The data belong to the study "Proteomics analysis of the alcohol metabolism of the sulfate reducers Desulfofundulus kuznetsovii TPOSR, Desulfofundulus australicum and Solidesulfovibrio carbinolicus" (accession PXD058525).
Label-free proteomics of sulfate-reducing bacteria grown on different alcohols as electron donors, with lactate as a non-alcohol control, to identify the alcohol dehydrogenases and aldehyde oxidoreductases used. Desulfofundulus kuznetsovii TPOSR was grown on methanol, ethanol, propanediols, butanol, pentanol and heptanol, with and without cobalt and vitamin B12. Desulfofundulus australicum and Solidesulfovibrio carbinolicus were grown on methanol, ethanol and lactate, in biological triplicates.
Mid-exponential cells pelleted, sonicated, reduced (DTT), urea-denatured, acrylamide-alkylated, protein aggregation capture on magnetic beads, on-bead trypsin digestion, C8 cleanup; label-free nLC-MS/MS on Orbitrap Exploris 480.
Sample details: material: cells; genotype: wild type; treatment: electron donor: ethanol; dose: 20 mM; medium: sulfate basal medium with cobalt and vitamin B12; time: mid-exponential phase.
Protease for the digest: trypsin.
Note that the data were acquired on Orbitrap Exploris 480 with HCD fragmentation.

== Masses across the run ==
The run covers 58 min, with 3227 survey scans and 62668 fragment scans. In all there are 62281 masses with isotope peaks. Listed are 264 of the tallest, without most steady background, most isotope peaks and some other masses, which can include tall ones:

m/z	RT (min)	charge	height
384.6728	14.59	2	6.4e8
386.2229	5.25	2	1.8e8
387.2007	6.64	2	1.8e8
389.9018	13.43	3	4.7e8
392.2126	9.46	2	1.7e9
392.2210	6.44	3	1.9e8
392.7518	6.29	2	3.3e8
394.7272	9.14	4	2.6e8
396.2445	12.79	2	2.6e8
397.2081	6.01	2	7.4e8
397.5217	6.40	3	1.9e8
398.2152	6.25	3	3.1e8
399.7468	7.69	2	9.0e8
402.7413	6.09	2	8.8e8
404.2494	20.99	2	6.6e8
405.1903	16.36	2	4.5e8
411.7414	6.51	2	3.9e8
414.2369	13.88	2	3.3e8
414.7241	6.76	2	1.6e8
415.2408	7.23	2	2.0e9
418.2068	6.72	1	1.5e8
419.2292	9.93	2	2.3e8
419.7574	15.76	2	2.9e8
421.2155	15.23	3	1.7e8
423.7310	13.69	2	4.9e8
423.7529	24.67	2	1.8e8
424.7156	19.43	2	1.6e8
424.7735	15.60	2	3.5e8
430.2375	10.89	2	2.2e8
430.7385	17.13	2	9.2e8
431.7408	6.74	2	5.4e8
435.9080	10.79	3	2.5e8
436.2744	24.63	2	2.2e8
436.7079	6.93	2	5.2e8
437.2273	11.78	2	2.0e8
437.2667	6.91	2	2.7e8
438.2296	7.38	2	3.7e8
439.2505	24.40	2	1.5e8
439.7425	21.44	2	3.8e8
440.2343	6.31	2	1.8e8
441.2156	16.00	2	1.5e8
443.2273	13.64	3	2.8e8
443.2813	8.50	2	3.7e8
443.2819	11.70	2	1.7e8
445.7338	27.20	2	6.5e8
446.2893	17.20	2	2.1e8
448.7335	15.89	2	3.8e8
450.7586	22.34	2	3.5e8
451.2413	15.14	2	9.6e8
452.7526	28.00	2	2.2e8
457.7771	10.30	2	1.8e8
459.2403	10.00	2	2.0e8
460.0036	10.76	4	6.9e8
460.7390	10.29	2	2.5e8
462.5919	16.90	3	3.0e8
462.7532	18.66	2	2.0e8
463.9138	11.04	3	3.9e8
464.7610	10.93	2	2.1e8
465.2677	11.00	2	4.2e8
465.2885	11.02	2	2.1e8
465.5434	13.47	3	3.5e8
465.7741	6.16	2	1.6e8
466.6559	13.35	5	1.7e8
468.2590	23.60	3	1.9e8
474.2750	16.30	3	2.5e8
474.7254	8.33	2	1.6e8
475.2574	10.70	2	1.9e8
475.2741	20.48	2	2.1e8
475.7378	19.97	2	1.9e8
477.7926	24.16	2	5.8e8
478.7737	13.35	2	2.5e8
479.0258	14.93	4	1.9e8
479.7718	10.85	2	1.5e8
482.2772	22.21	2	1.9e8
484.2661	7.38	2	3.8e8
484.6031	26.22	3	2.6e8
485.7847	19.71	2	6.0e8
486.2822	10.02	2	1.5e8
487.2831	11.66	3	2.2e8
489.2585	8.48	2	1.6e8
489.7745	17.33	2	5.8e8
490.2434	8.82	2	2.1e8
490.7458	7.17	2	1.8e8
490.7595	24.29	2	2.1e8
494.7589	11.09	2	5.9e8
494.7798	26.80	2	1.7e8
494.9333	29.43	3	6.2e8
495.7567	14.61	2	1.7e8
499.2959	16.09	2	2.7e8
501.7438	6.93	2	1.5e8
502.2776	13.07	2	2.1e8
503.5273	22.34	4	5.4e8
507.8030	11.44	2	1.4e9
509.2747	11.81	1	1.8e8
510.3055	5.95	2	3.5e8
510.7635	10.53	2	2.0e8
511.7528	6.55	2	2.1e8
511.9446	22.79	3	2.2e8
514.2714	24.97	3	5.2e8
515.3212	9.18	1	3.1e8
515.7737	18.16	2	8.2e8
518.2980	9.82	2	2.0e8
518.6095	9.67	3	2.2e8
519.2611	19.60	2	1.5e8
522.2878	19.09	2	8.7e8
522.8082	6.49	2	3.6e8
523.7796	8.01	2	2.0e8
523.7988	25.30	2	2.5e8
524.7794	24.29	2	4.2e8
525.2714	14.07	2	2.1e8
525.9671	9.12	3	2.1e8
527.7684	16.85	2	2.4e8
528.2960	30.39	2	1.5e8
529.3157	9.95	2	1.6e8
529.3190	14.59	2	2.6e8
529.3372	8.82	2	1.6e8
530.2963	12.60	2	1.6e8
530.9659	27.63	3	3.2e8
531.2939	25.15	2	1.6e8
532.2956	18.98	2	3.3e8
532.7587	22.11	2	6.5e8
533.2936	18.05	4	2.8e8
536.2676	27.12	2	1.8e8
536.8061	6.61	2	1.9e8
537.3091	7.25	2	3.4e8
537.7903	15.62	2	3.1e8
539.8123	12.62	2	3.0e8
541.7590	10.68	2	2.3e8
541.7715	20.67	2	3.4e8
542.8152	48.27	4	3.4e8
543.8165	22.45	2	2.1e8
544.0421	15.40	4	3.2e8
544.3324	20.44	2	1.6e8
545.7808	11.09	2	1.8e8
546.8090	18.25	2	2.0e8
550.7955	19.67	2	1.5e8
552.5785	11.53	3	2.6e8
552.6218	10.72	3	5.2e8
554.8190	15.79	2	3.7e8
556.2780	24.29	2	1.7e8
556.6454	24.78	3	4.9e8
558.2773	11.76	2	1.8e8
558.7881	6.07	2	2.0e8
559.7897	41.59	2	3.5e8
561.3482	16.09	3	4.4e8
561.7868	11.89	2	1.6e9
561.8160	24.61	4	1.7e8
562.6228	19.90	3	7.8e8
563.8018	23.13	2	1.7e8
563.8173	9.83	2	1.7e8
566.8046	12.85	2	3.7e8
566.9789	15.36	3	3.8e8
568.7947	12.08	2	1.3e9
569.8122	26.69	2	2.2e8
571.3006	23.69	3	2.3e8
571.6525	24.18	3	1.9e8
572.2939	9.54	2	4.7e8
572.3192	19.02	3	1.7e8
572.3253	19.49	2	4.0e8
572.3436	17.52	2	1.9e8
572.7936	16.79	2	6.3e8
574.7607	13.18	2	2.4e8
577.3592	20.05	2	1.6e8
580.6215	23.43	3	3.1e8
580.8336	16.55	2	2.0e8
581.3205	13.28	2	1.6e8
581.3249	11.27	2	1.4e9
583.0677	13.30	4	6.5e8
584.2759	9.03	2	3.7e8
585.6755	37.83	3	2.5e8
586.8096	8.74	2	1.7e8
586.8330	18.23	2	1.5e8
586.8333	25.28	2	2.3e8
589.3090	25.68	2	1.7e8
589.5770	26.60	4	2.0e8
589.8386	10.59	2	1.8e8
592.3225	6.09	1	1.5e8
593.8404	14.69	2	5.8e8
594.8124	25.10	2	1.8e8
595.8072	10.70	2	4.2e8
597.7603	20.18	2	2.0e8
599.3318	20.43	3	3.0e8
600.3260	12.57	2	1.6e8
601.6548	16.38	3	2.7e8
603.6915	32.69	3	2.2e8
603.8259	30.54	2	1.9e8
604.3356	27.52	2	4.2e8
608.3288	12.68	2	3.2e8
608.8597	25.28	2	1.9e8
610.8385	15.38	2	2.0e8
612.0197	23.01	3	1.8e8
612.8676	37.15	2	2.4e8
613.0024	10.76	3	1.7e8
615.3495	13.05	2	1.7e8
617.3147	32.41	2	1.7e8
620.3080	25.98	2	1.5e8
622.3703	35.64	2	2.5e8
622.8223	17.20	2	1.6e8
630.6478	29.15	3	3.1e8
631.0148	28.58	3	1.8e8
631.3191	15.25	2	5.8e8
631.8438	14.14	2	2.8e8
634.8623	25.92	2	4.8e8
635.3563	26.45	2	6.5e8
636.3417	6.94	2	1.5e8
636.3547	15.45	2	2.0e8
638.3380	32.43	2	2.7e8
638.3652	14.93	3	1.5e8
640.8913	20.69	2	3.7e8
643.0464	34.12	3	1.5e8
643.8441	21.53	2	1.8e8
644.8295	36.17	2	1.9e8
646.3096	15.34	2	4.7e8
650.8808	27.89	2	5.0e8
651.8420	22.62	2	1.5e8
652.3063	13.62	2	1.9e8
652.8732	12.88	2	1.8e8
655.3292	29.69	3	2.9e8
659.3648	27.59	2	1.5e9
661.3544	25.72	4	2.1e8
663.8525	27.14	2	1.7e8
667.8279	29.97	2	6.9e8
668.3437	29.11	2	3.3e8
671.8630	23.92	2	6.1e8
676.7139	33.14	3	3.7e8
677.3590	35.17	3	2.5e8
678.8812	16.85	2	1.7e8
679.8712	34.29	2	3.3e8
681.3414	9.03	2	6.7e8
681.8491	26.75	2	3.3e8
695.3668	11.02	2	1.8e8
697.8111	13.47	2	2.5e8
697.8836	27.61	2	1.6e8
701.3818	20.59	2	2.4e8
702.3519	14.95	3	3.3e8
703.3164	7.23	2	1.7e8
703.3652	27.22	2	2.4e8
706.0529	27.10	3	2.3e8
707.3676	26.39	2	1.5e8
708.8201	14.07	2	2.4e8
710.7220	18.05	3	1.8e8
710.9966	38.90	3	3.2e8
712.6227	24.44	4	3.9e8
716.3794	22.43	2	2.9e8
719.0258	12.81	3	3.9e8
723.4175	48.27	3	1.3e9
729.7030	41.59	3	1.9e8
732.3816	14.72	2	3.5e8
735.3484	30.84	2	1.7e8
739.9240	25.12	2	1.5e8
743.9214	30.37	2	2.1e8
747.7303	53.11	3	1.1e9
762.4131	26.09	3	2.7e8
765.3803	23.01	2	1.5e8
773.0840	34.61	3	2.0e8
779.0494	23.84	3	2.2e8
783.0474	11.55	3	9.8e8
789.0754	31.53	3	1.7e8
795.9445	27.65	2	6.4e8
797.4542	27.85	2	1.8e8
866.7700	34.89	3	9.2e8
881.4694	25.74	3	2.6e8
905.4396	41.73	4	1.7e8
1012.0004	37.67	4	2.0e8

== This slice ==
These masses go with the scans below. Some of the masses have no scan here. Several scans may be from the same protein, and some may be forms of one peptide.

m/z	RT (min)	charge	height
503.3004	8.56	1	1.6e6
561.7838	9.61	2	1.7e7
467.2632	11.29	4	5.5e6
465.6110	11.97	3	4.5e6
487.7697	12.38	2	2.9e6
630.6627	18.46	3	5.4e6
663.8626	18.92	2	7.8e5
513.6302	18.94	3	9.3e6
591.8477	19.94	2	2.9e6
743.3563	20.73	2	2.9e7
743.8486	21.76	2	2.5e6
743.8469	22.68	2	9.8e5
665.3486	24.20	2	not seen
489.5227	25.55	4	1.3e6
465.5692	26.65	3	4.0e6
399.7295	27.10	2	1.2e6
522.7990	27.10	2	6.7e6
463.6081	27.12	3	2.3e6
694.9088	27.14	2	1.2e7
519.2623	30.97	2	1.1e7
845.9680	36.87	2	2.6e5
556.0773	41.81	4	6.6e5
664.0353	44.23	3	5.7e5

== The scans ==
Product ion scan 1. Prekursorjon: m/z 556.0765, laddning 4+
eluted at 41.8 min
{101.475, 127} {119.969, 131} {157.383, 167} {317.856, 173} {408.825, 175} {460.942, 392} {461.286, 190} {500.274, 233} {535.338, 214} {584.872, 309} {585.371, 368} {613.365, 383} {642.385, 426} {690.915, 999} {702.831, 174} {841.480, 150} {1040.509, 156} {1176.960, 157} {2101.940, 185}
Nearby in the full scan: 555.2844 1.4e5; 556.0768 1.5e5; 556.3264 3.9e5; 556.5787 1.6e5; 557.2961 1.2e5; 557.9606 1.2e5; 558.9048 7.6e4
Interpretation: KEELLLDPDVLNRVWILR
Conf.: probable
Close rivals: -
Protein: Transcription termination factor Rho (rho, A0A4V0YRD9, Solidesulfovibrio carbinolicus)
Matched peaks:
{101.475, 127}[n/a] {119.969, 131}[n/a] {157.383, 167}[n/a] {317.856, 173}[n/a] {408.825, 175}[n/a] {460.942, 392}[y11^3] {461.286, 190}[n/a] {500.274, 233}[b4] {535.338, 214}[y8^2] {584.872, 309}[y9^2] {585.371, 368}[y9^2 13C] {613.365, 383}[b5] {642.385, 426}[y10^2] {690.915, 999}[y11^2] {702.831, 174}[n/a] {841.480, 150}[b7] {1040.509, 156}[n/a] {1176.960, 157}[n/a] {2101.940, 185}[n/a]

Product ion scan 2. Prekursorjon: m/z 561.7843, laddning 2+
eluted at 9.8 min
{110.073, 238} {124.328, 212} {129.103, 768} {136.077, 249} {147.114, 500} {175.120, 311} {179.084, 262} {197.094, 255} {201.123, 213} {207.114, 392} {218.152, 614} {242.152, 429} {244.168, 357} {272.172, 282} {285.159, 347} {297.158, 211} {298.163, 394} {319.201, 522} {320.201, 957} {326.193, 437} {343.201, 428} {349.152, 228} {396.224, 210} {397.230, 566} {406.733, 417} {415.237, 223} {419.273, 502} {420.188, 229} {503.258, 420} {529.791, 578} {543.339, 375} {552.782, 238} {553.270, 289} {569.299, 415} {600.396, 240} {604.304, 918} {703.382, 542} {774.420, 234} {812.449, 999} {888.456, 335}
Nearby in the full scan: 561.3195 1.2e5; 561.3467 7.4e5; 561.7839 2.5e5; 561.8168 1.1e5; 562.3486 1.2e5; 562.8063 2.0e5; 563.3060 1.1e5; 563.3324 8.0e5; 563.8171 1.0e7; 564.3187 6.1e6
Interpretation: AYNAVTPSSGR
Conf.: confident
Close rivals: -
Protein: Transcription termination factor Rho (rho, A0A4V0YRD9, Solidesulfovibrio carbinolicus)
Matched peaks:
{110.073, 238}[n/a] {124.328, 212}[n/a] {129.103, 768}[n/a] {136.077, 249}[immonium Y] {147.114, 500}[n/a] {175.120, 311}[y1] {179.084, 262}[n/a] {197.094, 255}[n/a] {201.123, 213}[n/a] {207.114, 392}[a2] {218.152, 614}[n/a] {242.152, 429}[n/a] {244.168, 357}[n/a] {272.172, 282}[n/a] {285.159, 347}[internal-NAV] {297.158, 211}[n/a] {298.163, 394}[n/a] {319.201, 522}[n/a] {320.201, 957}[n/a] {326.193, 437}[n/a] {343.201, 428}[n/a] {349.152, 228}[b3] {396.224, 210}[n/a] {397.230, 566}[n/a] {406.733, 417}[n/a] {415.237, 223}[n/a] {419.273, 502}[n/a] {420.188, 229}[b4] {503.258, 420}[y5] {529.791, 578}[n/a] {543.339, 375}[n/a] {552.782, 238}[parent-H2O^2] {553.270, 289}[parent-NH3^2] {569.299, 415}[n/a] {600.396, 240}[n/a] {604.304, 918}[y6] {703.382, 542}[y7] {774.420, 234}[y8] {812.449, 999}[n/a] {888.456, 335}[y9]

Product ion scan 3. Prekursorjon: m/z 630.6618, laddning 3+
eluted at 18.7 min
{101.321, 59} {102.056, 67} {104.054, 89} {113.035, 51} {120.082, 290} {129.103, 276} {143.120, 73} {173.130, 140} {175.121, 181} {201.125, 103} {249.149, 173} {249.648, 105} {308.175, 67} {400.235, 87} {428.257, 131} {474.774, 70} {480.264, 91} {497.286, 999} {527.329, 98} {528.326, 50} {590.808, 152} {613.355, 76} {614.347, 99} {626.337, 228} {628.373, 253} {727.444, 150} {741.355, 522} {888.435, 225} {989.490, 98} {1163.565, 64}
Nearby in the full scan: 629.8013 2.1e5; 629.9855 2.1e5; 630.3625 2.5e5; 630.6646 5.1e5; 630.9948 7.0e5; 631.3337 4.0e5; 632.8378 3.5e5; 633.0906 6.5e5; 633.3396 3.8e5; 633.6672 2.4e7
Interpretation: TVKAEVVSSTFDEPPQR
Conf.: confident
Close rivals: -
Protein: Transcription termination factor Rho (rho, A0A4V0YRD9, Solidesulfovibrio carbinolicus)
Matched peaks:
{101.321, 59}[n/a] {102.056, 67}[immonium E] {104.054, 89}[n/a] {113.035, 51}[n/a] {120.082, 290}[immonium F] {129.103, 276}[n/a] {143.120, 73}[n/a] {173.130, 140}[a2] {175.121, 181}[y1] {201.125, 103}[b2] {249.149, 173}[y4^2] {249.648, 105}[n/a] {308.175, 67}[n/a] {400.235, 87}[y3] {428.257, 131}[internal-VKAE] {474.774, 70}[n/a] {480.264, 91}[y4-NH3] {497.286, 999}[y4] {527.329, 98}[n/a] {528.326, 50}[n/a] {590.808, 152}[n/a] {613.355, 76}[n/a] {614.347, 99}[n/a] {626.337, 228}[y5] {628.373, 253}[b6] {727.444, 150}[b7] {741.355, 522}[y6] {888.435, 225}[y7] {989.490, 98}[y8] {1163.565, 64}[y10]

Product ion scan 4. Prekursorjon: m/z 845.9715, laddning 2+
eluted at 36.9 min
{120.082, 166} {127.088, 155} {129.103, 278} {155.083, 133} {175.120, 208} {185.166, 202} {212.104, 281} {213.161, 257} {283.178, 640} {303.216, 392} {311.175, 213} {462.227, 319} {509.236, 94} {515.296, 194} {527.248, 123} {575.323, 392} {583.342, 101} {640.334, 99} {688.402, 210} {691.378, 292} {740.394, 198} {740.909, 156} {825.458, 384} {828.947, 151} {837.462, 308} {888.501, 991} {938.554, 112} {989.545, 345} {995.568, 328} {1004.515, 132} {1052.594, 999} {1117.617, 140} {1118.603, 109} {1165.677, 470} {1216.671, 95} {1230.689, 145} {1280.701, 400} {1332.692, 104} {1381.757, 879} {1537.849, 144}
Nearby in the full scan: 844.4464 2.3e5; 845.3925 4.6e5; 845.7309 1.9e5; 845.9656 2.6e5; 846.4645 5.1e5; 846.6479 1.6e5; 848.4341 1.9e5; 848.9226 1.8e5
Interpretation: VLFDNLTPLYPDKR
Conf.: confident
Close rivals: -
Protein: Transcription termination factor Rho (rho, A0A4V0YRD9, Solidesulfovibrio carbinolicus)
Matched peaks:
{120.082, 166}[immonium F] {127.088, 155}[n/a] {129.103, 278}[n/a] {155.083, 133}[n/a] {175.120, 208}[y1] {185.166, 202}[a2] {212.104, 281}[n/a] {213.161, 257}[b2] {283.178, 640}[n/a] {303.216, 392}[y2] {311.175, 213}[n/a] {462.227, 319}[n/a] {509.236, 94}[n/a] {515.296, 194}[y4] {527.248, 123}[n/a] {575.323, 392}[n/a] {583.342, 101}[n/a] {640.334, 99}[n/a] {688.402, 210}[n/a] {691.378, 292}[n/a] {740.394, 198}[n/a] {740.909, 156}[n/a] {825.458, 384}[n/a] {828.947, 151}[n/a] {837.462, 308}[parent-NH3^2] {888.501, 991}[y7] {938.554, 112}[n/a] {989.545, 345}[y8] {995.568, 328}[b9-H2O] {1004.515, 132}[n/a] {1052.594, 999}[n/a] {1117.617, 140}[n/a] {1118.603, 109}[n/a] {1165.677, 470}[n/a] {1216.671, 95}[y10] {1230.689, 145}[n/a] {1280.701, 400}[n/a] {1332.692, 104}[n/a] {1381.757, 879}[n/a] {1537.849, 144}[n/a]

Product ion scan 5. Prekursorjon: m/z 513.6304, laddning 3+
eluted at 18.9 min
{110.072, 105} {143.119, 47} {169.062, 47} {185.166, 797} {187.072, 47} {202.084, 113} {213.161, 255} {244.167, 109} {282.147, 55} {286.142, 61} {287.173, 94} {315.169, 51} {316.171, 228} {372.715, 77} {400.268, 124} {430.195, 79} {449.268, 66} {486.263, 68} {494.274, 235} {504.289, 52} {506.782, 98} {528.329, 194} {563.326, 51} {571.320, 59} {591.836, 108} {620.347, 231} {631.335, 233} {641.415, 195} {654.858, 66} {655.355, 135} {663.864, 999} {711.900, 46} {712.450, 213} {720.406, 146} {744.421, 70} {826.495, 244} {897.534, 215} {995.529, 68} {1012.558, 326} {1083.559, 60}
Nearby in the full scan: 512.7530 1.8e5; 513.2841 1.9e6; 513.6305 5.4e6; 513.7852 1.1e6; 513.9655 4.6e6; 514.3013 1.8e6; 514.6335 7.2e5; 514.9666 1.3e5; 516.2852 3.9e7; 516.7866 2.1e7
Interpretation: VLSGGLDANALQRPK
Conf.: confident
Close rivals: -
Protein: Transcription termination factor Rho (rho, A0A4V0YRD9, Solidesulfovibrio carbinolicus)
Matched peaks:
{110.072, 105}[n/a] {143.119, 47}[n/a] {169.062, 47}[n/a] {185.166, 797}[a2] {187.072, 47}[internal-DA] {202.084, 113}[internal-SGG] {213.161, 255}[b2] {244.167, 109}[y2] {282.147, 55}[n/a] {286.142, 61}[internal-GLD] {287.173, 94}[n/a] {315.169, 51}[internal-LSGG] {316.171, 228}[n/a] {372.715, 77}[n/a] {400.268, 124}[y3] {430.195, 79}[n/a] {449.268, 66}[y8^2] {486.263, 68}[n/a] {494.274, 235}[n/a] {504.289, 52}[n/a] {506.782, 98}[y9^2] {528.329, 194}[y4] {563.326, 51}[y10^2] {571.320, 59}[n/a] {591.836, 108}[y11^2] {620.347, 231}[y12^2] {631.335, 233}[n/a] {641.415, 195}[y5] {654.858, 66}[y13-H2O^2] {655.355, 135}[y13-NH3^2] {663.864, 999}[y13^2] {711.900, 46}[y14-NH3^2] {712.450, 213}[y6] {720.406, 146}[y14^2] {744.421, 70}[n/a] {826.495, 244}[y7] {897.534, 215}[y8] {995.529, 68}[y9-NH3] {1012.558, 326}[y9] {1083.559, 60}[n/a]

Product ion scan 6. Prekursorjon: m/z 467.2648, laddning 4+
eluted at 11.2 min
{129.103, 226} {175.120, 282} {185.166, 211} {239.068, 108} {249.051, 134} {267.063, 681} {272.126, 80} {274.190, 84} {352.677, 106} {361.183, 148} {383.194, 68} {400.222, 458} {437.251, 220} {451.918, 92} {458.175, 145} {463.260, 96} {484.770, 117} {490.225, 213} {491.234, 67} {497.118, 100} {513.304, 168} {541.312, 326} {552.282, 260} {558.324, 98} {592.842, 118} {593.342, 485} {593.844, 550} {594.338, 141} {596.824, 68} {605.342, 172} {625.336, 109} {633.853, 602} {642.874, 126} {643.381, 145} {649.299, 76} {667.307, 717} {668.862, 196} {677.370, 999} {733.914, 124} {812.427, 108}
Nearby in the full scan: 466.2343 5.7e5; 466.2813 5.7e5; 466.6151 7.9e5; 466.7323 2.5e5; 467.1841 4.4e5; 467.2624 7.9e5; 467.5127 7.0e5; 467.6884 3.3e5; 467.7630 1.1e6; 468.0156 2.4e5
Interpretation: KGDVISGQIRPPKEGER
Conf.: confident
Close rivals: -
Protein: Transcription termination factor Rho (rho, A0A4V0YRD9, Solidesulfovibrio carbinolicus)
Matched peaks:
{129.103, 226}[n/a] {175.120, 282}[y1] {185.166, 211}[n/a] {239.068, 108}[n/a] {249.051, 134}[n/a] {267.063, 681}[n/a] {272.126, 80}[internal-GDV] {274.190, 84}[n/a] {352.677, 106}[n/a] {361.183, 148}[y3] {383.194, 68}[b4-NH3] {400.222, 458}[b4] {437.251, 220}[n/a] {451.918, 92}[y12^3] {458.175, 145}[n/a] {463.260, 96}[n/a] {484.770, 117}[y8^2] {490.225, 213}[y4] {491.234, 67}[n/a] {497.118, 100}[n/a] {513.304, 168}[b5] {541.312, 326}[y9^2] {552.282, 260}[n/a] {558.324, 98}[n/a] {592.842, 118}[n/a] {593.342, 485}[n/a] {593.844, 550}[n/a] {594.338, 141}[n/a] {596.824, 68}[y10-NH3^2] {605.342, 172}[y10^2] {625.336, 109}[y11-NH3^2] {633.853, 602}[y11^2] {642.874, 126}[n/a] {643.381, 145}[n/a] {649.299, 76}[n/a] {667.307, 717}[n/a] {668.862, 196}[y12-NH3^2] {677.370, 999}[y12^2] {733.914, 124}[y13^2] {812.427, 108}[y7]

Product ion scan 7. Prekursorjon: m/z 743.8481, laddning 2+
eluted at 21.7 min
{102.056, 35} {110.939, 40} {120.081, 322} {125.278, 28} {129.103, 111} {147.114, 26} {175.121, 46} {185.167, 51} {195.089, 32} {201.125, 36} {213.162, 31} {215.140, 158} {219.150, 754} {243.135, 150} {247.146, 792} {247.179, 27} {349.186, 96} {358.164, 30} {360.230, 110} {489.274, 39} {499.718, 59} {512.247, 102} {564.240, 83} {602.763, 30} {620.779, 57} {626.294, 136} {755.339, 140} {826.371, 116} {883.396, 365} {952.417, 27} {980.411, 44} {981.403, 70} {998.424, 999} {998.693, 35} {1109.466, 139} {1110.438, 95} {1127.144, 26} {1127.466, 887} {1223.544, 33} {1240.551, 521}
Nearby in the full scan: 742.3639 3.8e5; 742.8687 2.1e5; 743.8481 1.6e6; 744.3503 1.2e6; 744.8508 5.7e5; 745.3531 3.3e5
Interpretation: FVIEN(deam)GAENYSSR
Conf.: confident
Close rivals: -
Protein: Transcription termination factor Rho (rho, A0A4V0YRD9, Solidesulfovibrio carbinolicus)
Matched peaks:
{102.056, 35}[immonium E] {110.939, 40}[n/a] {120.081, 322}[immonium F] {125.278, 28}[n/a] {129.103, 111}[n/a] {147.114, 26}[n/a] {175.121, 46}[y1] {185.167, 51}[internal-VI-CO] {195.089, 32}[n/a] {201.125, 36}[n/a] {213.162, 31}[internal-VI] {215.140, 158}[internal-IE-CO] {219.150, 754}[a2] {243.135, 150}[internal-IE] {247.146, 792}[b2] {247.179, 27}[n/a] {349.186, 96}[y3] {358.164, 30}[internal-IEN(deam)] {360.230, 110}[b3] {489.274, 39}[b4] {499.718, 59}[y9^2] {512.247, 102}[y4] {564.240, 83}[y10^2] {602.763, 30}[n/a] {620.779, 57}[y11^2] {626.294, 136}[y5] {755.339, 140}[y6] {826.371, 116}[y7] {883.396, 365}[y8] {952.417, 27}[n/a] {980.411, 44}[y9-H2O] {981.403, 70}[y9-NH3] {998.424, 999}[y9] {998.693, 35}[n/a] {1109.466, 139}[y10-H2O] {1110.438, 95}[y10-NH3] {1127.144, 26}[n/a] {1127.466, 887}[y10] {1223.544, 33}[n/a] {1240.551, 521}[y11]

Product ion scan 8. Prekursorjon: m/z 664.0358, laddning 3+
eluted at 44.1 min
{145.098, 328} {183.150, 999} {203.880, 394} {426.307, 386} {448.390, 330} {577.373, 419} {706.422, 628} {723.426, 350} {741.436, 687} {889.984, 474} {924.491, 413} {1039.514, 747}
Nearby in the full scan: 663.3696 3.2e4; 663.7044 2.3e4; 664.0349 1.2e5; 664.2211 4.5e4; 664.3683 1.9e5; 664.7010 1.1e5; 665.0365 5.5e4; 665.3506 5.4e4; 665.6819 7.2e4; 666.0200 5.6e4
Interpretation: KLLAPMSPIDSMEFLLGK
Conf.: probable
Close rivals: -
Protein: Transcription termination factor Rho (rho, A0A4V0YRD9, Solidesulfovibrio carbinolicus)
Matched peaks:
{145.098, 328}[n/a] {183.150, 999}[n/a] {203.880, 394}[n/a] {426.307, 386}[b4] {448.390, 330}[n/a] {577.373, 419}[y5] {706.422, 628}[y6] {723.426, 350}[b7-H2O] {741.436, 687}[b7] {889.984, 474}[n/a] {924.491, 413}[y8] {1039.514, 747}[y9]

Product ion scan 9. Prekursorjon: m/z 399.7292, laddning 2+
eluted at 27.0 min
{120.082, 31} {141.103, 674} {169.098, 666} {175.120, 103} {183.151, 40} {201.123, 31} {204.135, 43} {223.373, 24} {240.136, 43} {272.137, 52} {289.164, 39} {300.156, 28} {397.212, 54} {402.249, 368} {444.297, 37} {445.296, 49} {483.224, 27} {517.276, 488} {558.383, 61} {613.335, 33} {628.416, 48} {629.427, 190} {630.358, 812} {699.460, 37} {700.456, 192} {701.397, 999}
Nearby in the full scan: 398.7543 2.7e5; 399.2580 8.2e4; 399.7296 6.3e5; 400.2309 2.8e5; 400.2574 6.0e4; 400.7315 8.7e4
Interpretation: PAIDINR
Conf.: confident
Close rivals: -
Protein: Transcription termination factor Rho (rho, A0A4V0YRD9, Solidesulfovibrio carbinolicus)
Matched peaks:
{120.082, 31}[n/a] {141.103, 674}[a2] {169.098, 666}[b2] {175.120, 103}[y1] {183.151, 40}[n/a] {201.123, 31}[n/a] {204.135, 43}[n/a] {223.373, 24}[n/a] {240.136, 43}[n/a] {272.137, 52}[y2-NH3] {289.164, 39}[y2] {300.156, 28}[internal-AID] {397.212, 54}[b4] {402.249, 368}[y3] {444.297, 37}[n/a] {445.296, 49}[n/a] {483.224, 27}[n/a] {517.276, 488}[y4] {558.383, 61}[n/a] {613.335, 33}[y5-NH3] {628.416, 48}[n/a] {629.427, 190}[n/a] {630.358, 812}[y5] {699.460, 37}[n/a] {700.456, 192}[n/a] {701.397, 999}[y6]

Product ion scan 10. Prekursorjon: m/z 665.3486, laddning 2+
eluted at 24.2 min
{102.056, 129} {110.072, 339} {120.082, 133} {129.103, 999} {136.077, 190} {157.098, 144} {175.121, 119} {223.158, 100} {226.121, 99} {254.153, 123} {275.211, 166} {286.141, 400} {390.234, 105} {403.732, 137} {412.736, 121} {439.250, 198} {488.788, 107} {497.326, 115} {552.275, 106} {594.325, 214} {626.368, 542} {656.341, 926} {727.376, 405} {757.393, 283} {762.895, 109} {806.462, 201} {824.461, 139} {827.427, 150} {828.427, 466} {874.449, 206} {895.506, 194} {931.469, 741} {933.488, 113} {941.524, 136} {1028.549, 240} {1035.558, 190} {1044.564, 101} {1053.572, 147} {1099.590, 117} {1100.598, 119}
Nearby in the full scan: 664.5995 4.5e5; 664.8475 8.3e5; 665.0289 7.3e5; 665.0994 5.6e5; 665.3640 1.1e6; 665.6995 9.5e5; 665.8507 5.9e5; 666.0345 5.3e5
Interpretation: VGEIGFAPPEASR
Conf.: confident
Close rivals: -
Protein: Transcription termination factor Rho (rho, A0A4V0YRD9, Solidesulfovibrio carbinolicus)
Matched peaks:
{102.056, 129}[immonium E] {110.072, 339}[n/a] {120.082, 133}[immonium F] {129.103, 999}[a2] {136.077, 190}[n/a] {157.098, 144}[b2] {175.121, 119}[y1] {223.158, 100}[n/a] {226.121, 99}[n/a] {254.153, 123}[n/a] {275.211, 166}[n/a] {286.141, 400}[b3] {390.234, 105}[n/a] {403.732, 137}[n/a] {412.736, 121}[n/a] {439.250, 198}[n/a] {488.788, 107}[n/a] {497.326, 115}[n/a] {552.275, 106}[n/a] {594.325, 214}[n/a] {626.368, 542}[n/a] {656.341, 926}[y6] {727.376, 405}[y7] {757.393, 283}[n/a] {762.895, 109}[n/a] {806.462, 201}[n/a] {824.461, 139}[n/a] {827.427, 150}[n/a] {828.427, 466}[n/a] {874.449, 206}[y8] {895.506, 194}[n/a] {931.469, 741}[y9] {933.488, 113}[n/a] {941.524, 136}[n/a] {1028.549, 240}[n/a] {1035.558, 190}[n/a] {1044.564, 101}[y10] {1053.572, 147}[n/a] {1099.590, 117}[n/a] {1100.598, 119}[n/a]

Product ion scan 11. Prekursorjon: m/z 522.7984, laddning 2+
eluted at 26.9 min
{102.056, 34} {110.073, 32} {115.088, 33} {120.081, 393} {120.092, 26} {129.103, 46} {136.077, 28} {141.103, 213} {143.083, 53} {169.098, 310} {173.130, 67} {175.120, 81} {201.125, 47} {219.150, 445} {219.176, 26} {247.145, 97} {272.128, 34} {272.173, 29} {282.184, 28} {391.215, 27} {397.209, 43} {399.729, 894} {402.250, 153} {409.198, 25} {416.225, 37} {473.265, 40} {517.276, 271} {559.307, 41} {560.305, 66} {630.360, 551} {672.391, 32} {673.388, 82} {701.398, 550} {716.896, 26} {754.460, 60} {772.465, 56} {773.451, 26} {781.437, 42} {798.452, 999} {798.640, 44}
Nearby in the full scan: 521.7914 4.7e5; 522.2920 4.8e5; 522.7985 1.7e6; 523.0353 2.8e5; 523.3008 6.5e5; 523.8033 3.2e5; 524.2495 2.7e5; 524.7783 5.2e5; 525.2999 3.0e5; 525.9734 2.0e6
Against scan 9, the neutral mass is about 246.14 Da heavier. The two peak together, so the shorter may have broken off the longer in the ion source. Shared peaks include scan 9's y1, y3, y4, y5 and y6.
Interpretation: VFPAIDINR
Conf.: confident
Close rivals: -
Protein: Transcription termination factor Rho (rho, A0A4V0YRD9, Solidesulfovibrio carbinolicus)
Matched peaks:
{102.056, 34}[n/a] {110.073, 32}[n/a] {115.088, 33}[n/a] {120.081, 393}[immonium F] {120.092, 26}[n/a] {129.103, 46}[n/a] {136.077, 28}[n/a] {141.103, 213}[internal-PA-CO] {143.083, 53}[n/a] {169.098, 310}[internal-PA] {173.130, 67}[n/a] {175.120, 81}[y1] {201.125, 47}[n/a] {219.150, 445}[a2] {219.176, 26}[n/a] {247.145, 97}[b2] {272.128, 34}[n/a] {272.173, 29}[n/a] {282.184, 28}[internal-PAI] {391.215, 27}[y7-NH3^2] {397.209, 43}[internal-PAID] {399.729, 894}[y7^2] {402.250, 153}[y3] {409.198, 25}[n/a] {416.225, 37}[n/a] {473.265, 40}[y8^2] {517.276, 271}[y4] {559.307, 41}[n/a] {560.305, 66}[n/a] {630.360, 551}[y5] {672.391, 32}[n/a] {673.388, 82}[n/a] {701.398, 550}[y6] {716.896, 26}[n/a] {754.460, 60}[n/a] {772.465, 56}[n/a] {773.451, 26}[n/a] {781.437, 42}[n/a] {798.452, 999}[y7] {798.640, 44}[n/a]

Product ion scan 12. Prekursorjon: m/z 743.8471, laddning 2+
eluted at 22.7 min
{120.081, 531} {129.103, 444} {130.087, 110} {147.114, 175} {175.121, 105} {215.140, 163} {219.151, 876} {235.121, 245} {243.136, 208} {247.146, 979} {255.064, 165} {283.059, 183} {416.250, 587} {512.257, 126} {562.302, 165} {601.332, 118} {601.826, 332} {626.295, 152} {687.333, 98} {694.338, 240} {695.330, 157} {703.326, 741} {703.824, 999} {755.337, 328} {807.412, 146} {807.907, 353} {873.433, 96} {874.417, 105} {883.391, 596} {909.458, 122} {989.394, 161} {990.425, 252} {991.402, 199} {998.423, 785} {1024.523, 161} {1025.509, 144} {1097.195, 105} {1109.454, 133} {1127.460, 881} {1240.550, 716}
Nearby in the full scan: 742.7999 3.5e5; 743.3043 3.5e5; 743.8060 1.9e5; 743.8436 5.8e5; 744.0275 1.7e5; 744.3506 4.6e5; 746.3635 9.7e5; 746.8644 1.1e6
Same precursor as scan 7. The peaks in common include scan 7's b2, y1, y5, y6, y8, y9, y10 and y11.
Interpretation: FVIEN(deam)GAENYSSR
Conf.: confident
Close rivals: -
Protein: Transcription termination factor Rho (rho, A0A4V0YRD9, Solidesulfovibrio carbinolicus)
Matched peaks:
{120.081, 531}[immonium F] {129.103, 444}[n/a] {130.087, 110}[n/a] {147.114, 175}[n/a] {175.121, 105}[y1] {215.140, 163}[internal-IE-CO] {219.151, 876}[a2] {235.121, 245}[n/a] {243.136, 208}[internal-IE] {247.146, 979}[b2] {255.064, 165}[n/a] {283.059, 183}[n/a] {416.250, 587}[n/a] {512.257, 126}[n/a] {562.302, 165}[n/a] {601.332, 118}[n/a] {601.826, 332}[n/a] {626.295, 152}[y5] {687.333, 98}[n/a] {694.338, 240}[n/a] {695.330, 157}[n/a] {703.326, 741}[n/a] {703.824, 999}[n/a] {755.337, 328}[y6] {807.412, 146}[n/a] {807.907, 353}[n/a] {873.433, 96}[n/a] {874.417, 105}[n/a] {883.391, 596}[y8] {909.458, 122}[n/a] {989.394, 161}[n/a] {990.425, 252}[n/a] {991.402, 199}[n/a] {998.423, 785}[y9] {1024.523, 161}[n/a] {1025.509, 144}[n/a] {1097.195, 105}[n/a] {1109.454, 133}[y10-H2O] {1127.460, 881}[y10] {1240.550, 716}[y11]

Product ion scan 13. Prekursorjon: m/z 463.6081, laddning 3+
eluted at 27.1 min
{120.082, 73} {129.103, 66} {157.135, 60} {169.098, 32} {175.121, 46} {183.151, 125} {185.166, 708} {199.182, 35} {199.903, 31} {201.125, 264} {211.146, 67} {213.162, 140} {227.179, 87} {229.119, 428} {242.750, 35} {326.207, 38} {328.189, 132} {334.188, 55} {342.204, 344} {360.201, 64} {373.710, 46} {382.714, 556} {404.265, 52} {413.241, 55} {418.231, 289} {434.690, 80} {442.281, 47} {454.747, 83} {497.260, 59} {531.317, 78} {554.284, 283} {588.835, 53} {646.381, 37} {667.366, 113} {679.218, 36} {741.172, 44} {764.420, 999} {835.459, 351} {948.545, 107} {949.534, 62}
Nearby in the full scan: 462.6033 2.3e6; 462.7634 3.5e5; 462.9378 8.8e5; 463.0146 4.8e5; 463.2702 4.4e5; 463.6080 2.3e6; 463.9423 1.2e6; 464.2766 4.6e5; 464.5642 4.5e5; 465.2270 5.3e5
Interpretation: VIDLLAPIGHGQR
Conf.: confident
Close rivals: -
Protein: Transcription termination factor Rho (rho, A0A4V0YRD9, Solidesulfovibrio carbinolicus)
Matched peaks:
{120.082, 73}[n/a] {129.103, 66}[n/a] {157.135, 60}[n/a] {169.098, 32}[internal-AP] {175.121, 46}[y1] {183.151, 125}[internal-PI-CO] {185.166, 708}[a2] {199.182, 35}[internal-LL-CO] {199.903, 31}[n/a] {201.125, 264}[internal-ID-CO] {211.146, 67}[internal-PI] {213.162, 140}[b2] {227.179, 87}[internal-LL] {229.119, 428}[internal-ID] {242.750, 35}[n/a] {326.207, 38}[n/a] {328.189, 132}[b3] {334.188, 55}[y6^2] {342.204, 344}[internal-IDL] {360.201, 64}[y3] {373.710, 46}[n/a] {382.714, 556}[y7^2] {404.265, 52}[n/a] {413.241, 55}[internal-DLLA] {418.231, 289}[y8^2] {434.690, 80}[n/a] {442.281, 47}[n/a] {454.747, 83}[n/a] {497.260, 59}[y4] {531.317, 78}[y10^2] {554.284, 283}[y5] {588.835, 53}[y11^2] {646.381, 37}[n/a] {667.366, 113}[y6] {679.218, 36}[n/a] {741.172, 44}[n/a] {764.420, 999}[y7] {835.459, 351}[y8] {948.545, 107}[y9] {949.534, 62}[n/a]

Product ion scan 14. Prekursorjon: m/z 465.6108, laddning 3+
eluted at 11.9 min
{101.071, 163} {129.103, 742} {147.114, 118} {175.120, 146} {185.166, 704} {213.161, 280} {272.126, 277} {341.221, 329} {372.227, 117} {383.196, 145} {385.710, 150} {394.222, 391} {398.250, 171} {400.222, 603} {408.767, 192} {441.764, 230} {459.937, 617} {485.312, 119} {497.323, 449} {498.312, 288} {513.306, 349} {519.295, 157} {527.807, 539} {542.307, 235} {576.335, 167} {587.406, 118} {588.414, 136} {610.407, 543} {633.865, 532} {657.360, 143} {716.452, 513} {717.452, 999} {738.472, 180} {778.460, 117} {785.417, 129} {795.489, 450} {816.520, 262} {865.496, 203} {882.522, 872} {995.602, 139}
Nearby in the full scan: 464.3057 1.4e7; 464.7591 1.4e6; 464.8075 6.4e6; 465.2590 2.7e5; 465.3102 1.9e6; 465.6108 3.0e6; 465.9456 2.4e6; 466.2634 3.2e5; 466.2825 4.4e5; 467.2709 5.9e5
Against scan 6, this peptide measures about 471.22 Da lighter. Shared peaks include that scan's b4 and b5. Shifted by that mass, divided by the ion's charge: scan 6's y11^2 to 398.250 (y7^2 here), y12^2 to 441.764 (y8^2 here), y13^2 to 498.312 (y9^2 here).
Interpretation: KGDVISGQIRPPK
Conf.: confident
Close rivals: -
Protein: Transcription termination factor Rho (rho, A0A4V0YRD9, Solidesulfovibrio carbinolicus)
Matched peaks:
{101.071, 163}[immonium Q] {129.103, 742}[y1-H2O] {147.114, 118}[y1] {175.120, 146}[n/a] {185.166, 704}[internal-VI-CO] {213.161, 280}[internal-VI] {272.126, 277}[internal-GDV] {341.221, 329}[y3] {372.227, 117}[a4] {383.196, 145}[b4-NH3] {385.710, 150}[n/a] {394.222, 391}[n/a] {398.250, 171}[y7^2] {400.222, 603}[b4] {408.767, 192}[n/a] {441.764, 230}[y8^2] {459.937, 617}[parent-NH3^3] {485.312, 119}[a5] {497.323, 449}[y4] {498.312, 288}[y9^2] {513.306, 349}[b5] {519.295, 157}[b10-NH3^2] {527.807, 539}[b10^2] {542.307, 235}[n/a] {576.335, 167}[b11^2] {587.406, 118}[n/a] {588.414, 136}[n/a] {610.407, 543}[y5] {633.865, 532}[y12^2] {657.360, 143}[b7] {716.452, 513}[n/a] {717.452, 999}[n/a] {738.472, 180}[y6] {778.460, 117}[y7-NH3] {785.417, 129}[b8] {795.489, 450}[y7] {816.520, 262}[n/a] {865.496, 203}[y8-NH3] {882.522, 872}[y8] {995.602, 139}[y9]

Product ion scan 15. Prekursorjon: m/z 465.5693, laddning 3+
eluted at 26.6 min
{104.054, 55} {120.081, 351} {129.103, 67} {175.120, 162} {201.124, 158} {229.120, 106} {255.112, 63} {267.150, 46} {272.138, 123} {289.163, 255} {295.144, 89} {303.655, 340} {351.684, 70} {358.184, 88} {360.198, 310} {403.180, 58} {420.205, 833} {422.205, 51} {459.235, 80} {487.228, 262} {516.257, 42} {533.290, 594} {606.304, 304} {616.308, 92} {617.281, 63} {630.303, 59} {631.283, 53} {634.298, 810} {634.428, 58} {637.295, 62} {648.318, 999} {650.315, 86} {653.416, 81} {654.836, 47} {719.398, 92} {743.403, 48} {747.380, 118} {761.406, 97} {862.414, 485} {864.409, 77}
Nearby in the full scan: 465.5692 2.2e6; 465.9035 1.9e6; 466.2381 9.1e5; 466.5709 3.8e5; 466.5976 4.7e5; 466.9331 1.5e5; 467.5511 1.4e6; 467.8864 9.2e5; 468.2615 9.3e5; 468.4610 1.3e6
Interpretation: SNREFLDLMNR
Conf.: confident
Close rivals: -
Protein: Transcription termination factor Rho (rho, A0A4V0YRD9, Solidesulfovibrio carbinolicus)
Matched peaks:
{104.054, 55}[immonium M] {120.081, 351}[immonium F] {129.103, 67}[n/a] {175.120, 162}[y1] {201.124, 158}[internal-LD-CO] {229.120, 106}[internal-LD] {255.112, 63}[n/a] {267.150, 46}[y4^2] {272.138, 123}[y2-NH3] {289.163, 255}[y2] {295.144, 89}[n/a] {303.655, 340}[n/a] {351.684, 70}[n/a] {358.184, 88}[b3] {360.198, 310}[n/a] {403.180, 58}[y3-NH3] {420.205, 833}[y3] {422.205, 51}[n/a] {459.235, 80}[a4] {487.228, 262}[b4] {516.257, 42}[n/a] {533.290, 594}[y4] {606.304, 304}[a5] {616.308, 92}[n/a] {617.281, 63}[n/a] {630.303, 59}[y5-H2O] {631.283, 53}[n/a] {634.298, 810}[b5] {634.428, 58}[n/a] {637.295, 62}[n/a] {648.318, 999}[y5] {650.315, 86}[n/a] {653.416, 81}[n/a] {654.836, 47}[n/a] {719.398, 92}[n/a] {743.403, 48}[n/a] {747.380, 118}[b6] {761.406, 97}[y6] {862.414, 485}[b7] {864.409, 77}[n/a]

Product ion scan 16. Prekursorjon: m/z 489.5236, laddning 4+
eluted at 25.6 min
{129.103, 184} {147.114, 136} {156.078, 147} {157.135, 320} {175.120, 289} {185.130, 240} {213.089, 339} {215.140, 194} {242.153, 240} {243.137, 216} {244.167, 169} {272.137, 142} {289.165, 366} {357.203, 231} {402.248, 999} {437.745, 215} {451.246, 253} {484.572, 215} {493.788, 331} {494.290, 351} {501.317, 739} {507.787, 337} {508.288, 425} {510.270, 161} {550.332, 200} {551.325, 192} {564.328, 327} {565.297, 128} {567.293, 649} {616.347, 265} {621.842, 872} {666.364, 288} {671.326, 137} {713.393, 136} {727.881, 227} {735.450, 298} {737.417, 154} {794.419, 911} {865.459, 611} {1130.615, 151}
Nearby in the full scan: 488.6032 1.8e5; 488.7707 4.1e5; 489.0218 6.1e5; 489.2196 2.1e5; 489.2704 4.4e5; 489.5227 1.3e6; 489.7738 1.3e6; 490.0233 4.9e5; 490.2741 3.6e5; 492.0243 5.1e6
Interpretation: SGTRKEELLLDPDVLNR
Conf.: confident
Close rivals: -
Protein: Transcription termination factor Rho (rho, A0A4V0YRD9, Solidesulfovibrio carbinolicus)
Matched peaks:
{129.103, 184}[n/a] {147.114, 136}[n/a] {156.078, 147}[n/a] {157.135, 320}[n/a] {175.120, 289}[y1] {185.130, 240}[n/a] {213.089, 339}[internal-DP] {215.140, 194}[internal-EL-CO] {242.153, 240}[n/a] {243.137, 216}[internal-EL] {244.167, 169}[n/a] {272.137, 142}[y2-NH3] {289.165, 366}[y2] {357.203, 231}[y6^2] {402.248, 999}[y3] {437.745, 215}[n/a] {451.246, 253}[b8^2] {484.572, 215}[n/a] {493.788, 331}[n/a] {494.290, 351}[n/a] {501.317, 739}[y4] {507.787, 337}[b9^2] {508.288, 425}[b9^2 13C] {510.270, 161}[n/a] {550.332, 200}[n/a] {551.325, 192}[n/a] {564.328, 327}[b10^2] {565.297, 128}[n/a] {567.293, 649}[n/a] {616.347, 265}[y5] {621.842, 872}[b11^2] {666.364, 288}[n/a] {671.326, 137}[n/a] {713.393, 136}[y6] {727.881, 227}[b13^2] {735.450, 298}[n/a] {737.417, 154}[n/a] {794.419, 911}[n/a] {865.459, 611}[n/a] {1130.615, 151}[n/a]

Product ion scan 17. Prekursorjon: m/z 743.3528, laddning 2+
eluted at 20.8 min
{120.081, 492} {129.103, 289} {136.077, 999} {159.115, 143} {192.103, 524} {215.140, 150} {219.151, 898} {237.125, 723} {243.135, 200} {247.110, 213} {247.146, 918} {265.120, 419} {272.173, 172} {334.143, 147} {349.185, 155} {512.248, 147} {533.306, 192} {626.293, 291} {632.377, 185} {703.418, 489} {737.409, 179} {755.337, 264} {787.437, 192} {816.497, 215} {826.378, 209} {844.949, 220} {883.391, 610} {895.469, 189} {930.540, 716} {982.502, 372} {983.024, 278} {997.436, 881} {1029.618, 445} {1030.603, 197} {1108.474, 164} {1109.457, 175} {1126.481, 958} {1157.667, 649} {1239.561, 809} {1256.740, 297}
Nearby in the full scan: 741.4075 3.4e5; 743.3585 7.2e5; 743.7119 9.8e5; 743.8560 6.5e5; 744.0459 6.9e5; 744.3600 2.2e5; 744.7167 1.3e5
Compared with scan 12, the neutral mass is about 0.99 Da lighter. The peaks in common include scan 12's b2, y5, y6 and y8. Moved by the same mass: scan 12's y9 to 997.436, y10 to 1126.481, y11 to 1239.561.
Interpretation: FVIENGAENYSSR
Conf.: probable
Close rivals: -
Protein: Transcription termination factor Rho (rho, A0A4V0YRD9, Solidesulfovibrio carbinolicus)
Matched peaks:
{120.081, 492}[immonium F] {129.103, 289}[n/a] {136.077, 999}[immonium Y] {159.115, 143}[n/a] {192.103, 524}[n/a] {215.140, 150}[internal-IE-CO] {219.151, 898}[a2] {237.125, 723}[n/a] {243.135, 200}[internal-IE] {247.110, 213}[n/a] {247.146, 918}[b2] {265.120, 419}[n/a] {272.173, 172}[n/a] {334.143, 147}[n/a] {349.185, 155}[y3] {512.248, 147}[y4] {533.306, 192}[n/a] {626.293, 291}[y5] {632.377, 185}[n/a] {703.418, 489}[n/a] {737.409, 179}[n/a] {755.337, 264}[y6] {787.437, 192}[n/a] {816.497, 215}[n/a] {826.378, 209}[y7] {844.949, 220}[n/a] {883.391, 610}[y8] {895.469, 189}[n/a] {930.540, 716}[n/a] {982.502, 372}[n/a] {983.024, 278}[n/a] {997.436, 881}[y9] {1029.618, 445}[n/a] {1030.603, 197}[n/a] {1108.474, 164}[y10-H2O] {1109.457, 175}[y10-NH3] {1126.481, 958}[y10] {1157.667, 649}[n/a] {1239.561, 809}[y11] {1256.740, 297}[n/a]
Likely co-fragmented peptide: YTSSTDTSEVQVNLAVEKTR (3+), giving b2 (265.120); y4 (533.306); y5 (632.377); y6 (703.418); y7 (816.497); y8 (930.540); y10 (1157.667); y11 (1256.740)

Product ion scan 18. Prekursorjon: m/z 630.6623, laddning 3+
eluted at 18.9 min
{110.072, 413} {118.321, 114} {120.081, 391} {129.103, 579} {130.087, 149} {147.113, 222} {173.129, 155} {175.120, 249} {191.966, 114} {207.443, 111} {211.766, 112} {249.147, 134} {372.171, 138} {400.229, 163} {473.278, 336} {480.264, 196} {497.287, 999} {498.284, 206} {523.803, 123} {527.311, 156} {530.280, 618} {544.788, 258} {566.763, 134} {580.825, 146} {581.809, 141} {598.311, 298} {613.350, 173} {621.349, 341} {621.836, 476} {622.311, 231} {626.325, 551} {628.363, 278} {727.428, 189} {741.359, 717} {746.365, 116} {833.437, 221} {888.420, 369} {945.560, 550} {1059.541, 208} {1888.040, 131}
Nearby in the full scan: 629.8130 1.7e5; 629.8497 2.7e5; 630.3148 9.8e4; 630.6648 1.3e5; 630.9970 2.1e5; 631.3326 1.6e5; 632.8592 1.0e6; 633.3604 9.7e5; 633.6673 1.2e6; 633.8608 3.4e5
The same precursor as scan 3 and at about the same time. Shared peaks include that scan's b7, y1, y3, y4, y4^2, y5, y6 and y7.
Interpretation: TVKAEVVSSTFDEPPQR
Conf.: confident
Close rivals: -
Protein: Transcription termination factor Rho (rho, A0A4V0YRD9, Solidesulfovibrio carbinolicus)
Matched peaks:
{110.072, 413}[n/a] {118.321, 114}[n/a] {120.081, 391}[immonium F] {129.103, 579}[n/a] {130.087, 149}[n/a] {147.113, 222}[n/a] {173.129, 155}[a2] {175.120, 249}[y1] {191.966, 114}[n/a] {207.443, 111}[n/a] {211.766, 112}[n/a] {249.147, 134}[y4^2] {372.171, 138}[n/a] {400.229, 163}[y3] {473.278, 336}[n/a] {480.264, 196}[y4-NH3] {497.287, 999}[y4] {498.284, 206}[n/a] {523.803, 123}[n/a] {527.311, 156}[n/a] {530.280, 618}[n/a] {544.788, 258}[n/a] {566.763, 134}[n/a] {580.825, 146}[n/a] {581.809, 141}[n/a] {598.311, 298}[n/a] {613.350, 173}[n/a] {621.349, 341}[n/a] {621.836, 476}[n/a] {622.311, 231}[n/a] {626.325, 551}[y5] {628.363, 278}[b6] {727.428, 189}[b7] {741.359, 717}[y6] {746.365, 116}[n/a] {833.437, 221}[n/a] {888.420, 369}[y7] {945.560, 550}[n/a] {1059.541, 208}[n/a] {1888.040, 131}[n/a]

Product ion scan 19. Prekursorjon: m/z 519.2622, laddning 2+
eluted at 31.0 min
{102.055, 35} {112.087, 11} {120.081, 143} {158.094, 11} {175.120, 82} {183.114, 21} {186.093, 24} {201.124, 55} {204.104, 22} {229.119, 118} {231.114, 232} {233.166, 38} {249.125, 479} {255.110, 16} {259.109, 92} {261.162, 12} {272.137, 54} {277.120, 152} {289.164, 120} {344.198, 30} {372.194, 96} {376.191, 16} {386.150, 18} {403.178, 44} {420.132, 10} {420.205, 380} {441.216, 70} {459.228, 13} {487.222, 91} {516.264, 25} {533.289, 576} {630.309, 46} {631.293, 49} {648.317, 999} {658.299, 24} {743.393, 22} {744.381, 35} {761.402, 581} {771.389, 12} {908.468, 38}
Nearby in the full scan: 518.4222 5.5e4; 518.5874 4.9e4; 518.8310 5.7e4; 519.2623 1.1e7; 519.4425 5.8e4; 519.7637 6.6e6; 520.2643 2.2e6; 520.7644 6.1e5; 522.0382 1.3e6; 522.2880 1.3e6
Against scan 15, this peptide measures about 357.18 Da lighter. Shared peaks include that scan's y1, y2, y3, y4, y5 and y6. Shifted by that mass: scan 15's b5 to 277.120 (b2 here).
Interpretation: EFLDLMNR
Conf.: confident
Close rivals: -
Protein: Transcription termination factor Rho (rho, A0A4V0YRD9, Solidesulfovibrio carbinolicus)
Matched peaks:
{102.055, 35}[a1] {112.087, 11}[immonium R-NH3] {120.081, 143}[immonium F] {158.094, 11}[y1-NH3] {175.120, 82}[y1] {183.114, 21}[n/a] {186.093, 24}[n/a] {201.124, 55}[internal-LD-CO] {204.104, 22}[n/a] {229.119, 118}[internal-LD] {231.114, 232}[n/a] {233.166, 38}[internal-FL-CO] {249.125, 479}[a2] {255.110, 16}[n/a] {259.109, 92}[b2-H2O] {261.162, 12}[internal-FL] {272.137, 54}[y2-NH3] {277.120, 152}[b2] {289.164, 120}[y2] {344.198, 30}[n/a] {372.194, 96}[b3-H2O] {376.191, 16}[internal-FLD] {386.150, 18}[n/a] {403.178, 44}[y3-NH3] {420.132, 10}[n/a] {420.205, 380}[y3] {441.216, 70}[n/a] {459.228, 13}[n/a] {487.222, 91}[b4-H2O] {516.264, 25}[y4-NH3] {533.289, 576}[y4] {630.309, 46}[y5-H2O] {631.293, 49}[y5-NH3] {648.317, 999}[y5] {658.299, 24}[n/a] {743.393, 22}[y6-H2O] {744.381, 35}[y6-NH3] {761.402, 581}[y6] {771.389, 12}[n/a] {908.468, 38}[y7]

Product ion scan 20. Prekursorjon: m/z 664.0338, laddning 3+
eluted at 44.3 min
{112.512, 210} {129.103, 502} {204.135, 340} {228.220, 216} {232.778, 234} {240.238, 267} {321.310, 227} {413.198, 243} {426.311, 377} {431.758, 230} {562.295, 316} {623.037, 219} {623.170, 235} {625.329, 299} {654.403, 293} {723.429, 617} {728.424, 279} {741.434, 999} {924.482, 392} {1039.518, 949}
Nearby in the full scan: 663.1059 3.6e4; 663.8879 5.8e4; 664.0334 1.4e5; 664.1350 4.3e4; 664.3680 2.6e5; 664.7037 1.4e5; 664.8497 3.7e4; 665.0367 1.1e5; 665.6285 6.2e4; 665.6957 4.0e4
Same precursor as scan 8 and at about the same time. Recurring here: that scan's b4, b7, y8 and y9.
Interpretation: KLLAPMSPIDSMEFLLGK
Conf.: probable
Close rivals: -
Protein: Transcription termination factor Rho (rho, A0A4V0YRD9, Solidesulfovibrio carbinolicus)
Matched peaks:
{112.512, 210}[n/a] {129.103, 502}[y1-H2O] {204.135, 340}[y2] {228.220, 216}[n/a] {232.778, 234}[n/a] {240.238, 267}[n/a] {321.310, 227}[n/a] {413.198, 243}[n/a] {426.311, 377}[b4] {431.758, 230}[n/a] {562.295, 316}[n/a] {623.037, 219}[n/a] {623.170, 235}[n/a] {625.329, 299}[y11^2] {654.403, 293}[b6] {723.429, 617}[b7-H2O] {728.424, 279}[n/a] {741.434, 999}[b7] {924.482, 392}[y8] {1039.518, 949}[y9]

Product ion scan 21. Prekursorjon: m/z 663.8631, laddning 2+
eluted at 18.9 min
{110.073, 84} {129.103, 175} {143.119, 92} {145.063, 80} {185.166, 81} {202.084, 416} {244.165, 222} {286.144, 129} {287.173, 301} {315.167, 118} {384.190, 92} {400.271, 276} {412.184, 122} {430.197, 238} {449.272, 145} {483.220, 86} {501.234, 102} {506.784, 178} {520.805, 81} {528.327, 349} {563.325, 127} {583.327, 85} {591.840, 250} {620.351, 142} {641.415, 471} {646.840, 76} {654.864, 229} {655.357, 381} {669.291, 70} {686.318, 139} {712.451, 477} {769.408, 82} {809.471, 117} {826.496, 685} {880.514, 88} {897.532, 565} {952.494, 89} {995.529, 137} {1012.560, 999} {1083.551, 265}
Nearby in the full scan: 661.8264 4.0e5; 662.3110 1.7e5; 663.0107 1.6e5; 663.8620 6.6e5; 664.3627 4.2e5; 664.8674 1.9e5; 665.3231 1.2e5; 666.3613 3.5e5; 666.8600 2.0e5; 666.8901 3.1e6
Compared with scan 5, the neutral mass is about 212.16 Da lighter. The two peak together, so the shorter may have broken off the longer in the ion source. Recurring here: that scan's y7, y8, y8^2, y9, y9^2, y10^2, y11^2 and y12^2.
Interpretation: SGGLDANALQRPK
Conf.: confident
Close rivals: -
Protein: Transcription termination factor Rho (rho, A0A4V0YRD9, Solidesulfovibrio carbinolicus)
Matched peaks:
{110.073, 84}[n/a] {129.103, 175}[y1-H2O] {143.119, 92}[n/a] {145.063, 80}[b2] {185.166, 81}[n/a] {202.084, 416}[b3] {244.165, 222}[y2] {286.144, 129}[internal-GLD] {287.173, 301}[a4] {315.167, 118}[b4] {384.190, 92}[n/a] {400.271, 276}[y3] {412.184, 122}[b5-H2O] {430.197, 238}[b5] {449.272, 145}[y8^2] {483.220, 86}[b6-H2O] {501.234, 102}[b6] {506.784, 178}[y9^2] {520.805, 81}[n/a] {528.327, 349}[y4] {563.325, 127}[y10^2] {583.327, 85}[y11-NH3^2] {591.840, 250}[y11^2] {620.351, 142}[y12^2] {641.415, 471}[y5] {646.840, 76}[n/a] {654.864, 229}[parent-H2O^2] {655.357, 381}[parent-NH3^2] {669.291, 70}[b8-NH3] {686.318, 139}[b8] {712.451, 477}[y6] {769.408, 82}[n/a] {809.471, 117}[y7-NH3] {826.496, 685}[y7] {880.514, 88}[y8-NH3] {897.532, 565}[y8] {952.494, 89}[n/a] {995.529, 137}[y9-NH3] {1012.560, 999}[y9] {1083.551, 265}[b11]

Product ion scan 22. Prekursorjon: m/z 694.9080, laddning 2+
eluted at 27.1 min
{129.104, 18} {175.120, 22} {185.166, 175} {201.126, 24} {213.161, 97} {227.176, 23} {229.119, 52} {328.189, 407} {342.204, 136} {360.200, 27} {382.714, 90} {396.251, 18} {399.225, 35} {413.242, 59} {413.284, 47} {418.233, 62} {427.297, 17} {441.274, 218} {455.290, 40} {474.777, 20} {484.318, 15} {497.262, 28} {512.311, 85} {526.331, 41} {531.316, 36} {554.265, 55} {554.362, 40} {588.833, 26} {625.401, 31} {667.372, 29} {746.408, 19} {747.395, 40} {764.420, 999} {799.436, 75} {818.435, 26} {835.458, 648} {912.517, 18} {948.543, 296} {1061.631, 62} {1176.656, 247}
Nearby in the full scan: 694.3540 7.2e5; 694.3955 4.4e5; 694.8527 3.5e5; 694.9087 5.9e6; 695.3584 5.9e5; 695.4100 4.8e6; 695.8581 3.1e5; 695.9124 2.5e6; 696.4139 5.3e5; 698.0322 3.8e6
The same neutral mass as scan 13, at another charge and at about the same time. The peaks in common include scan 13's y6, y7, y7^2, y8, y8^2, y9, y10^2 and y11^2.
Interpretation: VIDLLAPIGHGQR
Conf.: confident
Close rivals: -
Protein: Transcription termination factor Rho (rho, A0A4V0YRD9, Solidesulfovibrio carbinolicus)
Matched peaks:
{129.104, 18}[n/a] {175.120, 22}[y1] {185.166, 175}[a2] {201.126, 24}[internal-ID-CO] {213.161, 97}[b2] {227.176, 23}[internal-LL] {229.119, 52}[internal-ID] {328.189, 407}[b3] {342.204, 136}[internal-IDL] {360.200, 27}[y3] {382.714, 90}[y7^2] {396.251, 18}[n/a] {399.225, 35}[n/a] {413.242, 59}[internal-DLLA] {413.284, 47}[n/a] {418.233, 62}[y8^2] {427.297, 17}[n/a] {441.274, 218}[b4] {455.290, 40}[internal-IDLL] {474.777, 20}[y9^2] {484.318, 15}[n/a] {497.262, 28}[y4] {512.311, 85}[n/a] {526.331, 41}[n/a] {531.316, 36}[y10^2] {554.265, 55}[n/a] {554.362, 40}[b5] {588.833, 26}[y11^2] {625.401, 31}[b6] {667.372, 29}[y6] {746.408, 19}[n/a] {747.395, 40}[y7-NH3] {764.420, 999}[y7] {799.436, 75}[n/a] {818.435, 26}[y8-NH3] {835.458, 648}[y8] {912.517, 18}[n/a] {948.543, 296}[y9] {1061.631, 62}[y10] {1176.656, 247}[y11]

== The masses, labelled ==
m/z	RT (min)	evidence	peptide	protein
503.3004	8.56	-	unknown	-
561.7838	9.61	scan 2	AYNAVTPSSGR	rho
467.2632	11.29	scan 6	KGDVISGQIRPPKEGER	rho
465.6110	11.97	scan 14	KGDVISGQIRPPK	rho
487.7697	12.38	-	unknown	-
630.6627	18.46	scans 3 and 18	TVKAEVVSSTFDEPPQR	rho
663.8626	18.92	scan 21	SGGLDANALQRPK	rho
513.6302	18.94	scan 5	VLSGGLDANALQRPK	rho
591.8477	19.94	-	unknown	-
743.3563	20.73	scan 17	FVIENGAENYSSR	rho
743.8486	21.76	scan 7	FVIEN(deam)GAENYSSR	rho
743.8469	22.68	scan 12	FVIEN(deam)GAENYSSR	rho
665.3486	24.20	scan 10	VGEIGFAPPEASR	rho
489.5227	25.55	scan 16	SGTRKEELLLDPDVLNR	rho
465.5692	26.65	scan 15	SNREFLDLMNR	rho
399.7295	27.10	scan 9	PAIDINR	rho
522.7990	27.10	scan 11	VFPAIDINR	rho
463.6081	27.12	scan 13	VIDLLAPIGHGQR	rho
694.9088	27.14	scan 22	VIDLLAPIGHGQR	rho
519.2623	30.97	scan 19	EFLDLMNR	rho
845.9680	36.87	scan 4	VLFDNLTPLYPDKR	rho
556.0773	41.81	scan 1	KEELLLDPDVLNRVWILR	rho
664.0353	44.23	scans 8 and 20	KLLAPMSPIDSMEFLLGK	rho

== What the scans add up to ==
- Scans 1, 2, 3, 4, 5, 6, 7, 8, 9, 10, 11, 12, 13, 14, 15, 16, 17, 18, 19, 20, 21 and 22: 17 peptides of Transcription termination factor Rho (rho, A0A4V0YRD9, Solidesulfovibrio carbinolicus). These scans cover residues 93-109, 116-128, 131-170, 219-235, 270-295, 351-399 and 405-415 of its 415 residues.